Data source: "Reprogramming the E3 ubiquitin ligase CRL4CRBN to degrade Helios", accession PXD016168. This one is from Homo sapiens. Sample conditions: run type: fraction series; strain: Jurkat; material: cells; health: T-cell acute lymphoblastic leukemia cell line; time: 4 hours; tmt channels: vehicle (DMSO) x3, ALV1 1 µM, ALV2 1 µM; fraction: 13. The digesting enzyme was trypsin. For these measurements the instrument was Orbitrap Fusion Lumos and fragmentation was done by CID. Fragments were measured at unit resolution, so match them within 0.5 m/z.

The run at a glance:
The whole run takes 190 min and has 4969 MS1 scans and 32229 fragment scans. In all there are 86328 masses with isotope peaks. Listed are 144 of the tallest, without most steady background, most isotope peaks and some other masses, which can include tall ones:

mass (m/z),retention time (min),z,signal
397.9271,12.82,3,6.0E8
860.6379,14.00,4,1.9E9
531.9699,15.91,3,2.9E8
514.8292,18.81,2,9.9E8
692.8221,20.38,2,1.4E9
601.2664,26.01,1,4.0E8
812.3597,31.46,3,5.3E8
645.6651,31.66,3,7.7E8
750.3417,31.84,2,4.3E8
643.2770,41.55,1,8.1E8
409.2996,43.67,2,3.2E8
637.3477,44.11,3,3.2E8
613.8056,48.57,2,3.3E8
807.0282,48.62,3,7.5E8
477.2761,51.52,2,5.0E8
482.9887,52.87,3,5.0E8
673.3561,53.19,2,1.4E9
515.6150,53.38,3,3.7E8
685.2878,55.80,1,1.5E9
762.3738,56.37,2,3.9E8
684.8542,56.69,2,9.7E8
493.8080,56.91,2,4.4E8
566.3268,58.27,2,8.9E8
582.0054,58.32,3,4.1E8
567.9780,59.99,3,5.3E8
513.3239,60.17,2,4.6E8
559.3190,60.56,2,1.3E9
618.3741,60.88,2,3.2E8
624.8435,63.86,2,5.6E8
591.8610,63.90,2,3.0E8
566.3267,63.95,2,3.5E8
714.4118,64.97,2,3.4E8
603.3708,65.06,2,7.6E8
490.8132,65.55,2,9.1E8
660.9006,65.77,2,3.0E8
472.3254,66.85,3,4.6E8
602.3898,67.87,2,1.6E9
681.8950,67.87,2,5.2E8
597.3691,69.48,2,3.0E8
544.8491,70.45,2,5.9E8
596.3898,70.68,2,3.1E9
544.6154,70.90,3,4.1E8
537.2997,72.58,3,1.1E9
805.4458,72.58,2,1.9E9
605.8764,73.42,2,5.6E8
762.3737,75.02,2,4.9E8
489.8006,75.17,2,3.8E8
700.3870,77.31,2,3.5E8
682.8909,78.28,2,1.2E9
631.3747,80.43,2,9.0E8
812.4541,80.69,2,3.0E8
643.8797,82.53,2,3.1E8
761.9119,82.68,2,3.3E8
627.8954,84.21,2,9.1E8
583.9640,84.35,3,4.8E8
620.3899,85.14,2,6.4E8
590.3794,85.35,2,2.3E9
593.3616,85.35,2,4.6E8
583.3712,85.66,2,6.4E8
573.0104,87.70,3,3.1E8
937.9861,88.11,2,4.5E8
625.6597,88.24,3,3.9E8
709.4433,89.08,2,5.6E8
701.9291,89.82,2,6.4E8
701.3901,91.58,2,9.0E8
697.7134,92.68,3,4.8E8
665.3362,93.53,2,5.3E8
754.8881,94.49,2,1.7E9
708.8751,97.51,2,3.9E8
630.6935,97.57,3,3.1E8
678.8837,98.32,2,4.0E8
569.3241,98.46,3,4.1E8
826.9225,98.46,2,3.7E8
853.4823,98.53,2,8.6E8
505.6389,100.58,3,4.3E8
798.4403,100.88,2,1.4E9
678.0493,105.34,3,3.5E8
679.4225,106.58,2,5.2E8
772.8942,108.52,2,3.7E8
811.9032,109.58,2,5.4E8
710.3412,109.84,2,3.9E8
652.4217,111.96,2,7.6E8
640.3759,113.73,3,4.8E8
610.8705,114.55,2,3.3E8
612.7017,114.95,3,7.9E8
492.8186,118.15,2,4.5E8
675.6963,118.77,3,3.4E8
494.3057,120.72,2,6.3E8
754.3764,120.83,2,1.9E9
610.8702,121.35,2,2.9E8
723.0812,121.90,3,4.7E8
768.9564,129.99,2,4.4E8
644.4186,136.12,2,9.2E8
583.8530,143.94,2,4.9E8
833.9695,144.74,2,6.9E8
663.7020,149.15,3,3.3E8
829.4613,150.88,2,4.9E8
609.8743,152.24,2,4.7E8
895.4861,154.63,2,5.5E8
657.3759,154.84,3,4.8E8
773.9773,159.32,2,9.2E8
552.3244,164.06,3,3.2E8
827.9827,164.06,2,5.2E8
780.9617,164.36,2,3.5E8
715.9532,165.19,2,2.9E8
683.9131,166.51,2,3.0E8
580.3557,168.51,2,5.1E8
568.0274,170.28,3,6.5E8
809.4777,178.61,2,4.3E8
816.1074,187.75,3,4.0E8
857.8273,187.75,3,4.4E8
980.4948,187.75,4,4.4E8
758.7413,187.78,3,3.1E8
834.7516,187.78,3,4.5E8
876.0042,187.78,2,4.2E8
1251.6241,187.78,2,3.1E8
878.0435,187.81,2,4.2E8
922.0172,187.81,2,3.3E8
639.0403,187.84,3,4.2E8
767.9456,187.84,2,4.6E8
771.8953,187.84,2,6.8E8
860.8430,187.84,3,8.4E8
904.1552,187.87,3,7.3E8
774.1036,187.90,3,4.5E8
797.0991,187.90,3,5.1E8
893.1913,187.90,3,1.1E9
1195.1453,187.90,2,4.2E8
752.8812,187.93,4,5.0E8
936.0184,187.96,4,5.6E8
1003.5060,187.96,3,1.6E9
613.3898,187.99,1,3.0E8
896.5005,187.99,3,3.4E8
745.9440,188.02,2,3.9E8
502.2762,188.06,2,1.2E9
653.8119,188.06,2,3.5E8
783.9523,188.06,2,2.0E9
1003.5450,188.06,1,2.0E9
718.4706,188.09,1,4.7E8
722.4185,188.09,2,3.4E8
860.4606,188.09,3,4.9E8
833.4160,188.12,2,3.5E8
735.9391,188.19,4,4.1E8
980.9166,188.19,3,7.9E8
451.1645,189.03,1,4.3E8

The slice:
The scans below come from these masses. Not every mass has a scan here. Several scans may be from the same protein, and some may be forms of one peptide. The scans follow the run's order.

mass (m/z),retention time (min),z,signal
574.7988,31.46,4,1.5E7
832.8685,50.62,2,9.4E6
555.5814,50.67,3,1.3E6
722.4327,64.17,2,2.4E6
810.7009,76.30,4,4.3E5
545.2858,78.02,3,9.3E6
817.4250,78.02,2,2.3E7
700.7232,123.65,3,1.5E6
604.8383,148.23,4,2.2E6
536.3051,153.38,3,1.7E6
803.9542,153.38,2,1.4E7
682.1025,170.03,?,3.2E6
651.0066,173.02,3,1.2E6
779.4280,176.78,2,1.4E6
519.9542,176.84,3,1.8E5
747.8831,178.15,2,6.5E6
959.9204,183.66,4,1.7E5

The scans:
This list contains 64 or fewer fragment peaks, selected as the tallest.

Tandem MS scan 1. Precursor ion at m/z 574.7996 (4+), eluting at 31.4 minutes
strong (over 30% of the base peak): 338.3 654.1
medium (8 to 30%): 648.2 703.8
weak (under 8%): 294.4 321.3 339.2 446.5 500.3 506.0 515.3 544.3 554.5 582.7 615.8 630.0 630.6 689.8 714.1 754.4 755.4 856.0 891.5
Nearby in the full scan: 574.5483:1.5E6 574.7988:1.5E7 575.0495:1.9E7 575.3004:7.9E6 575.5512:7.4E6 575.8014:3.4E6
Fragment ions: 338.3 (y2+) | 630.0 (b8++) | 515.3 (b10+++) | 544.3 (b11+++) | 582.7 (b12+++) | 654.1 (b14+++) | 703.8 (b9++ or y12-H2O++)
Call: (+229.16)-K(+229.16)PSTSGQNFHSDVDYR
ID confidence: 0.99
From: OTU domain-containing protein 4 (OTUD4, Q01804)

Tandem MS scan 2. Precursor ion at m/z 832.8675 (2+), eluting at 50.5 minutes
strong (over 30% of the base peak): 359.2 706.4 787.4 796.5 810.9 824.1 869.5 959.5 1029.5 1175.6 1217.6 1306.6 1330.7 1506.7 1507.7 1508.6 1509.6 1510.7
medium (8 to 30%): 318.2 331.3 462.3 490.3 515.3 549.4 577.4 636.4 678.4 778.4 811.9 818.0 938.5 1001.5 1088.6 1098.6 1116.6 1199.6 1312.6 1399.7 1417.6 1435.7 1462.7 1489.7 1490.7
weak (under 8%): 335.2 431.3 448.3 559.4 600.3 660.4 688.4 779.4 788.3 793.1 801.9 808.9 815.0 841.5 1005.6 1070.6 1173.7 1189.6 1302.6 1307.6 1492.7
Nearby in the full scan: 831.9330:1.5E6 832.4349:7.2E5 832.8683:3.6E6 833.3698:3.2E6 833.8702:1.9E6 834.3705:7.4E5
Fragment ions: 335.2 (y2+) | 448.3 (y3+) | 636.4 (y5+) | 796.5 (y6+) | 959.5 (y7+) | 1088.6 (y8+) | 1175.6 (y9+) | 1306.6 (y10+) | 359.2 (b1+) | 490.3 (b2+) | 577.4 (b3+) | 706.4 (b4+) | 869.5 (b5+) | 1029.5 (b6+) | 1116.6 (b7+) | 1217.6 (b8+) | 1330.7 (b9+) | 1490.7 (b10+) | 318.2 (y2-NH3+) | 431.3 (y3-NH3+) | 778.4 (y6-H2O+) | 1070.6 (y8-H2O+) | 559.4 (b3-H2O+) | 688.4 (b4-H2O+) | 1098.6 (b7-H2O+) | 1199.6 (b8-H2O+) | 1312.6 (b9-H2O+) | 331.3 (a1+) | 462.3 (a2+) | 678.4 (a4+) | 841.5 (a5+) | 1001.5 (a6+) | 1189.6 (a8+) | 1302.6 (a9+) | 1462.7 (a10+) | 549.4 (y4+ or a3+) | 824.1 (precursor-H2O++) | 1307.6 (y10+ 13C)
Call: (+229.16)-EMSEYC(+57.02)STLC(+57.02)R
ID confidence: 0.99
From: Caspase-2 (CASP2, P42575)

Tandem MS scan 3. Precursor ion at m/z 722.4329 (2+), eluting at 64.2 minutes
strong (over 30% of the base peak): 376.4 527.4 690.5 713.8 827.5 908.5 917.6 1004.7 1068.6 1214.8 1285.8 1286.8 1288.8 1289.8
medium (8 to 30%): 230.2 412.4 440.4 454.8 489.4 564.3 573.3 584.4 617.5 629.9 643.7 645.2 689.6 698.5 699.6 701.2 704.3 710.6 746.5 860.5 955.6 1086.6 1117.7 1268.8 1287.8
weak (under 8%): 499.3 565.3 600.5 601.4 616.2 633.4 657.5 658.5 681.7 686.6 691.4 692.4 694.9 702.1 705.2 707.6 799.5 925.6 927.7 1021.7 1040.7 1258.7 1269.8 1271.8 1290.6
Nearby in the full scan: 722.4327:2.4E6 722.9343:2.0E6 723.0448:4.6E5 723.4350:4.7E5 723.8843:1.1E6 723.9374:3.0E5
Fragment ions: 376.4 (y1+) | 489.4 (y2+) | 617.5 (y3+) | 746.5 (y4+) | 860.5 (y5+) | 917.6 (y6+) | 1004.7 (y7+) | 1117.7 (y8+) | 440.4 (b2+) | 527.4 (b3+) | 584.4 (b4+) | 698.5 (b5+) | 827.5 (b6+) | 955.6 (b7+) | 1068.6 (b8+) | 600.5 (y3-NH3+) | 412.4 (a2+) | 499.3 (a3+) | 799.5 (a6+) | 1040.7 (a8+) | 713.8 (precursor-H2O++)
Call: (+229.16)-PLSGNEQLK(+229.16)
ID confidence: 0.99
From: OTU domain-containing protein 4 (OTUD4, Q01804)

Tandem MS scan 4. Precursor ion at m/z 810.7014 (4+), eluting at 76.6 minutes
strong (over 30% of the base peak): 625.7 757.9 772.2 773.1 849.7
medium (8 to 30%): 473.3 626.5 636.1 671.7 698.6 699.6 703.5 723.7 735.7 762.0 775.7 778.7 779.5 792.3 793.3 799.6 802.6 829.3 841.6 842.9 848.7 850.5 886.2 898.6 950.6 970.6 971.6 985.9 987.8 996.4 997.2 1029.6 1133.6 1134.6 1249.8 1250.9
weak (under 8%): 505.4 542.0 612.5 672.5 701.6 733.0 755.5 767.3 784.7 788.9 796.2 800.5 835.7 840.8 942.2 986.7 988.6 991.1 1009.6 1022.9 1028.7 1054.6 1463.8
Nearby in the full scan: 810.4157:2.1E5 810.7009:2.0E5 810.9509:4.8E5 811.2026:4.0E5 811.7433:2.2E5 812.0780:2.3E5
Fragment ions: 473.3 (y2+) | 698.6 (y4+) | 1249.8 (y7+) | 625.7 (y7++) | 723.7 (y9++) | 772.2 (y10++) | 829.3 (y11++) | 886.2 (y12++) | 985.9 (y14++) | 757.9 (y16+++) | 970.6 (b8+) | 1133.6 (b9+) | 636.1 (b10++) | 671.7 (b11++) | 735.7 (b12++) | 792.3 (b13++) | 849.7 (b14++) | 996.4 (b17++) | 699.6 (y4+ 13C) | 1134.6 (b9+ 13C) | 1250.9 (y7+ 13C)
Call: (+229.16)-DAPAESVAYHAQNNPPVPPK(+229.16)PQPK(+229.16)
ID confidence: 0.99
From: Activity-dependent neuroprotector homeobox protein (ADNP, Q9H2P0)

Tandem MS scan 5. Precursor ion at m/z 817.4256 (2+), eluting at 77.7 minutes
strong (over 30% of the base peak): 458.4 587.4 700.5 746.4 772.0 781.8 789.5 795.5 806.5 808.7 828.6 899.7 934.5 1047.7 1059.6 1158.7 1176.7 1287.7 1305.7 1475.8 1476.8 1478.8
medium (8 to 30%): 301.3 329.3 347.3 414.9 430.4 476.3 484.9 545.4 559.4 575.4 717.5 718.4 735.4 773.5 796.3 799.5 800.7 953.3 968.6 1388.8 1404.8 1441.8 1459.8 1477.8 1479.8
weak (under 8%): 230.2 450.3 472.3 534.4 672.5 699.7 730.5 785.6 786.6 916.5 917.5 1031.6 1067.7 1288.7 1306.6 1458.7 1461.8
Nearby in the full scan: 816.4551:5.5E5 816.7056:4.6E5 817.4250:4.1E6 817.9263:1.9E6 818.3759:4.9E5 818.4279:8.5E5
Fragment ions: 347.3 (y3+) | 476.3 (y4+) | 575.4 (y5+) | 735.4 (y6+) | 806.5 (y7+) | 934.5 (y8+) | 1047.7 (y9+) | 1176.7 (y10+) | 1305.7 (y11+) | 329.3 (b1+) | 458.4 (b2+) | 587.4 (b3+) | 700.5 (b4+) | 828.6 (b5+) | 899.7 (b6+) | 1059.6 (b7+) | 1158.7 (b8+) | 1287.7 (b9+) | 1388.8 (b10+) | 1459.8 (b11+) | 717.5 (y6-H2O+) | 916.5 (y8-H2O+) | 917.5 (y8-NH3+) | 1441.8 (b11-H2O+) | 301.3 (a1+) | 430.4 (a2+) | 559.4 (a3+) | 672.5 (a4+) | 1031.6 (a7+) | 808.7 (precursor-H2O++) | 1306.6 (y11+ 13C)
Call: (+229.16)-VEELQAC(+57.02)VETAR
ID confidence: 0.99
From: Nuclear mitotic apparatus protein 1 (NUMA1, Q14980)

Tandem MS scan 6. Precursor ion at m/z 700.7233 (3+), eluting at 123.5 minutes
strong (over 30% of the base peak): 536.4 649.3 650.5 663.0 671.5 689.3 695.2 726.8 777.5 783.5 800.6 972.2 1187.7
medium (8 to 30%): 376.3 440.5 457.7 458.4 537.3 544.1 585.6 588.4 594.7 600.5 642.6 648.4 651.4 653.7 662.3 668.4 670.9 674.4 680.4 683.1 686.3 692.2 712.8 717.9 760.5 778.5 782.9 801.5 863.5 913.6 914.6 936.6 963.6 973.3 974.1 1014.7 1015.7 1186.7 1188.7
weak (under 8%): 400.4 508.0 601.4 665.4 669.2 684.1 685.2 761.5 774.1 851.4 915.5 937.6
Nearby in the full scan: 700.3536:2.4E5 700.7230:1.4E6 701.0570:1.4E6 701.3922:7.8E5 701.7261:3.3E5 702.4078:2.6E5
Fragment ions: 376.3 (y1+) | 536.4 (y2+) | 649.3 (y3+) | 777.5 (y4+) | 914.6 (y5+) | 544.1 (y7++) | 1187.7 (y8+) | 594.7 (y8++) | 400.4 (b2+) | 600.5 (b4+) | 671.5 (b5+) | 913.6 (b7+) | 1014.7 (b8+) | 508.0 (b8++) | 1186.7 (b10+) | 662.3 (b11++) | 726.8 (b12++) | 782.9 (b13++) | 774.1 (b13-H2O++) | 800.6 (b6+ or y12++) | 537.3 (y2+ 13C) | 650.5 (y3+ 13C) | 778.5 (y4+ 13C) | 915.5 (y5+ 13C) | 1188.7 (y8+ 13C)
Call: (+229.16)-GITVAELTGDHQLC(+57.02)K(+229.16)
ID confidence: 0.99
From: U5 small nuclear ribonucleoprotein 200 kDa helicase (SNRNP200, O75643)

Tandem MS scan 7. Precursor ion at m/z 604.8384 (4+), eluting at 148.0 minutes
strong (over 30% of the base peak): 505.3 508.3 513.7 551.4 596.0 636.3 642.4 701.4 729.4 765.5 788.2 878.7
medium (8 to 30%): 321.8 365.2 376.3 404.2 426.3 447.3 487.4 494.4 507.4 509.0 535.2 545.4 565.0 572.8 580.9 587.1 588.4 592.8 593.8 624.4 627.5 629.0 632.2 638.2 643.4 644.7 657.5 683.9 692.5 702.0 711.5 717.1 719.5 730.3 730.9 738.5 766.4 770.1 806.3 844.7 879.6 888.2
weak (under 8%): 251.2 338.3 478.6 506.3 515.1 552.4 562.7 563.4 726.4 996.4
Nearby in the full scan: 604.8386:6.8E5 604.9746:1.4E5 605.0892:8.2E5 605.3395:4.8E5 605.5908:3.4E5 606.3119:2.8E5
Fragment ions: 404.2 (y3+) | 505.3 (y4+) | 642.4 (y5+) | 321.8 (y5++) | 729.4 (y6+) | 365.2 (y6++) | 580.9 (y10++) | 701.4 (y12++) | 770.1 (y13++) | 513.7 (y13+++) | 551.4 (y14+++) | 996.4 (y17++) | 426.3 (b2+) | 765.5 (b5+) | 878.7 (b6+) | 508.3 (b7++) | 565.0 (b8++) | 629.0 (b9++) | 657.5 (b10++) | 730.9 (b11++) | 788.2 (b12++) | 844.7 (b13++) | 888.2 (b14++) | 624.4 (y5-H2O+) | 711.5 (y6-H2O+) | 506.3 (y4+ 13C) | 643.4 (y5+ 13C) | 730.3 (y6+ 13C) | 766.4 (b5+ 13C) | 879.6 (b6+ 13C)
Call: (+229.16)-PVPLELHIQGFNISHTQTR
ID confidence: 0.99
From: U5 small nuclear ribonucleoprotein 200 kDa helicase (SNRNP200, O75643)

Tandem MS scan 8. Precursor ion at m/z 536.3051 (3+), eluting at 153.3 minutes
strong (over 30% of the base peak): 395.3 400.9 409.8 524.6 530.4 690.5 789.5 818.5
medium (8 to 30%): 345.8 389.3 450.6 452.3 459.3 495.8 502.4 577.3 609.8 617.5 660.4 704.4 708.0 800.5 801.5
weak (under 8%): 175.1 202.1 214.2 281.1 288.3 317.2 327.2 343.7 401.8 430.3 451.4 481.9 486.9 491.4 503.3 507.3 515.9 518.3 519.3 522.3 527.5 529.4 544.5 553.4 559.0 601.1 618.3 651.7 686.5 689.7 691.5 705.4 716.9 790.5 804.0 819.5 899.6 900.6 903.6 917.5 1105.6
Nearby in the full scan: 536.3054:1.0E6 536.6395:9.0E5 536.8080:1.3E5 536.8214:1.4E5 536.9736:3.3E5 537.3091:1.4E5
Fragment ions: 175.1 (y1+) | 288.3 (y2+) | 389.3 (y3+) | 502.4 (y4+) | 617.5 (y5+) | 704.4 (y6+) | 818.5 (y7+) | 409.8 (y7++) | 917.5 (y8+) | 459.3 (y8++) | 515.9 (y9++) | 430.3 (b2+) | 577.3 (b3+) | 690.5 (b4+) | 345.8 (b4++) | 789.5 (b5+) | 395.3 (b5++) | 903.6 (b6+) | 452.3 (b6++) | 495.8 (b7++) | 1105.6 (b8+) | 553.4 (b8++) | 609.8 (b9++) | 660.4 (b10++) | 686.5 (y6-H2O+) | 343.7 (y6-H2O++) | 800.5 (y7-H2O+) | 400.9 (y7-H2O++) | 899.6 (y8-H2O+) | 486.9 (b7-H2O++) | 544.5 (b8-H2O++) | 708.0 (b11-H2O++) | 530.4 (precursor-H2O+++) | 503.3 (y4+ 13C) | 618.3 (y5+ 13C) | 691.5 (b4+ 13C) | 705.4 (y6+ 13C) | 790.5 (b5+ 13C) | 819.5 (y7+ 13C)
Call: (+229.16)-EAFLVNSDLTLR
ID confidence: 0.99
From: Origin recognition complex subunit 2 (ORC2, Q13416)

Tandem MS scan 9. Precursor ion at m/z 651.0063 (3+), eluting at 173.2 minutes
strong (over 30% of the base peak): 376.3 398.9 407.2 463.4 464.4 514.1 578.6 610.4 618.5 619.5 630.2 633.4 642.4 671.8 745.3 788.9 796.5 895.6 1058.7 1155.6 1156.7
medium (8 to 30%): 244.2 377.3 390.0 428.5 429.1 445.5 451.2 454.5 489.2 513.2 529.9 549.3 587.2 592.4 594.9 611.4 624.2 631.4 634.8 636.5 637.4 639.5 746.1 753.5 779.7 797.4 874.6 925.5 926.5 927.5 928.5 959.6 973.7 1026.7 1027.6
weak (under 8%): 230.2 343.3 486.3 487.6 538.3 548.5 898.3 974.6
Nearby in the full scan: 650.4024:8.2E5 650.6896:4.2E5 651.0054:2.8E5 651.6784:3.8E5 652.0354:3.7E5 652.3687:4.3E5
Fragment ions: 376.3 (y1+) | 463.4 (y2+) | 610.4 (y3+) | 796.5 (y4+) | 398.9 (y4++) | 925.5 (y5+) | 548.5 (y7++) | 927.5 (b6+) | 1026.7 (b7+) | 514.1 (b7++) | 1155.6 (b8+) | 578.6 (b8++) | 671.8 (b9++) | 745.3 (b10++) | 592.4 (y3-H2O+) | 377.3 (y1+ 13C) | 611.4 (y3+ 13C) | 797.4 (y4+ 13C) | 928.5 (b6+ 13C)
Call: (+229.16)-WDVPEAVEWM(+15.99)SK(+229.16)
ID confidence: 0.99
From: Mitochondrial enolase superfamily member 1 (ENOSF1, Q7L5Y1)

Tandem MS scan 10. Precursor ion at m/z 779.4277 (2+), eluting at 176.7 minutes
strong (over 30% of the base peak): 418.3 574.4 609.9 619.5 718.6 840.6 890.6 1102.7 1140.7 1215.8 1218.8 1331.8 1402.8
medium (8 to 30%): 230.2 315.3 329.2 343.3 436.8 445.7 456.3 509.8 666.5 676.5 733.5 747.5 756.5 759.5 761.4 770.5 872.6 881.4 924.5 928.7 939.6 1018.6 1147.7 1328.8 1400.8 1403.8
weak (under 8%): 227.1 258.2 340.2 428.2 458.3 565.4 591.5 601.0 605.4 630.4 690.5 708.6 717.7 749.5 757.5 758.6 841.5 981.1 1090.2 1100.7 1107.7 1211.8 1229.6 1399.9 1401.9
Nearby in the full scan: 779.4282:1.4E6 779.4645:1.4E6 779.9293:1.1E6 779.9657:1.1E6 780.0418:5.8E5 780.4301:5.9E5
Fragment ions: 227.1 (y2+) | 340.2 (y3+) | 1100.7 (y10+) | 1229.6 (y11+) | 329.2 (b1+) | 458.3 (b2+) | 605.4 (b3+) | 676.5 (b4+) | 890.6 (b6+) | 1018.6 (b7+) | 1147.7 (b8+) | 1218.8 (b9+) | 1331.8 (b10+) | 1402.8 (b11+) | 1211.8 (y11-H2O+) | 759.5 (b5-H2O+) | 872.6 (b6-H2O+) | 749.5 (a5+) | 770.5 (precursor-H2O++) | 1403.8 (b11+ 13C)
Call: (+229.16)-VEFATLQEALAH
ID confidence: 0.99
From: Nuclear mitotic apparatus protein 1 (NUMA1, Q14980)

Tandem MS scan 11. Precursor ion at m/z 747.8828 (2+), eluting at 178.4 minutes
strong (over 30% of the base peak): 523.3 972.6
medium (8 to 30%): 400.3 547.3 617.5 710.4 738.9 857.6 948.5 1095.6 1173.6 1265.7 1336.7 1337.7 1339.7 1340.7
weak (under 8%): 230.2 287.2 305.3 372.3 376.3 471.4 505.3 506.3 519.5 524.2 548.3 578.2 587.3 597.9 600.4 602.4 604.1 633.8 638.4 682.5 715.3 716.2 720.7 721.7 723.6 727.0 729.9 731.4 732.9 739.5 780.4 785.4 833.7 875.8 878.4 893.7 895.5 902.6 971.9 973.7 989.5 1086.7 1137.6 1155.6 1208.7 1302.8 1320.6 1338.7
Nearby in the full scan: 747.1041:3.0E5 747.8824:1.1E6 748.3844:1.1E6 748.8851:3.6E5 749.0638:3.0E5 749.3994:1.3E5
Fragment ions: 523.3 (y4+) | 638.4 (y5+) | 785.4 (y6+) | 948.5 (y7+) | 1095.6 (y8+) | 1208.7 (y9+) | 287.2 (b1+) | 400.3 (b2+) | 547.3 (b3+) | 710.4 (b4+) | 857.6 (b5+) | 972.6 (b6+) | 1086.7 (b7+) | 1173.6 (b8+) | 1320.6 (b9+) | 305.3 (y2-NH3+) | 505.3 (y4-H2O+) | 506.3 (y4-NH3+) | 1155.6 (b8-H2O+) | 1302.8 (b9-H2O+) | 372.3 (a2+) | 519.5 (a3+) | 682.5 (a4+) | 738.9 (precursor-H2O++) | 524.2 (y4+ 13C) | 973.7 (b6+ 13C)
Call: (+229.16)-GLFYFDNSFR
ID confidence: 0.99
From: U5 small nuclear ribonucleoprotein 200 kDa helicase (SNRNP200, O75643)

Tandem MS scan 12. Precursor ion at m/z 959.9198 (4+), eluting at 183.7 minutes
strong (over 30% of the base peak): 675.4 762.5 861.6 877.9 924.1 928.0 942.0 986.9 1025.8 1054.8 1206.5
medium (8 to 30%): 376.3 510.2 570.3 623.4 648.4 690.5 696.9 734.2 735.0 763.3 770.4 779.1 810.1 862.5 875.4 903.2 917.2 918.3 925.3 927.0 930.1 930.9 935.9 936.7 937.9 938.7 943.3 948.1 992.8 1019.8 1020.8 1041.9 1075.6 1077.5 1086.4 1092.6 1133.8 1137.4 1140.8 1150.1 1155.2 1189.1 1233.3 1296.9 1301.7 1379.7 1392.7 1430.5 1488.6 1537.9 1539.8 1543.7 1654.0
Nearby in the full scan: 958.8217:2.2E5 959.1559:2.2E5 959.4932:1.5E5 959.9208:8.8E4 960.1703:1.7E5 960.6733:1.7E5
Fragment ions: 376.3 (y1+) | 675.4 (y4+) | 762.5 (y5+) | 861.6 (y6+) | 1041.9 (y17++) | 1092.6 (y18++) | 1075.6 (b7+) | 1206.5 (b8+) | 1392.7 (b9+) | 1539.8 (b10+) | 877.9 (b12++) | 1488.6 (b23++) | 1301.7 (b19-H2O++) | 763.3 (y5+ 13C)
Call: (+229.16)-TLEDEEEMWFNTDEDDM(+15.99)EDGEAVVSPSDK(+229.16)
ID confidence: 0.90
From: Serine/threonine-protein phosphatase 4 regulatory subunit 3A (PPP4R3A, Q6IN85)

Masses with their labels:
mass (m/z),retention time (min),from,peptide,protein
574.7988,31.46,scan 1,(+229.16)-K(+229.16)PSTSGQNFHSDVDYR,OTUD4
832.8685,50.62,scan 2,(+229.16)-EMSEYC(+57.02)STLC(+57.02)R,CASP2
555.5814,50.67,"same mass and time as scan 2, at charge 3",(+229.16)-EMSEYC(+57.02)STLC(+57.02)R,CASP2
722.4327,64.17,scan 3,(+229.16)-PLSGNEQLK(+229.16),OTUD4
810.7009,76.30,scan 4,(+229.16)-DAPAESVAYHAQNNPPVPPK(+229.16)PQPK(+229.16),ADNP
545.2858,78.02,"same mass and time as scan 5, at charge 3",(+229.16)-VEELQAC(+57.02)VETAR,NUMA1
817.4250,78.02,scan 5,(+229.16)-VEELQAC(+57.02)VETAR,NUMA1
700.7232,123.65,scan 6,(+229.16)-GITVAELTGDHQLC(+57.02)K(+229.16),SNRNP200
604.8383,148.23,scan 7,(+229.16)-PVPLELHIQGFNISHTQTR,SNRNP200
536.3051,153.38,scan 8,(+229.16)-EAFLVNSDLTLR,ORC2
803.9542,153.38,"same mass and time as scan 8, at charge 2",(+229.16)-EAFLVNSDLTLR,ORC2
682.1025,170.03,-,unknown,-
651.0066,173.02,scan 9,(+229.16)-WDVPEAVEWM(+15.99)SK(+229.16),ENOSF1
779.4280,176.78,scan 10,(+229.16)-VEFATLQEALAH,NUMA1
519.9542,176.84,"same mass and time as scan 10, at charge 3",(+229.16)-VEFATLQEALAH,NUMA1
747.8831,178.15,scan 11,(+229.16)-GLFYFDNSFR,SNRNP200
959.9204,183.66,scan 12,(+229.16)-TLEDEEEMWFNTDEDDM(+15.99)EDGEAVVSPSDK(+229.16),PPP4R3A

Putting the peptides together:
- Scans 1 and 3: 2 peptides of OTU domain-containing protein 4 (OTUD4, Q01804). These scans cover residues 225-233 and 347-362 of its 1114 residues.
- Scans 5 and 10: 2 peptides of Nuclear mitotic apparatus protein 1 (NUMA1, Q14980). These scans cover residues 652-663 and 1043-1054 of its 2115 residues.
- Scans 6, 7 and 11: 3 peptides of U5 small nuclear ribonucleoprotein 200 kDa helicase (SNRNP200, O75643). These scans cover residues 563-577, 672-681 and 1520-1538 of its 2136 residues.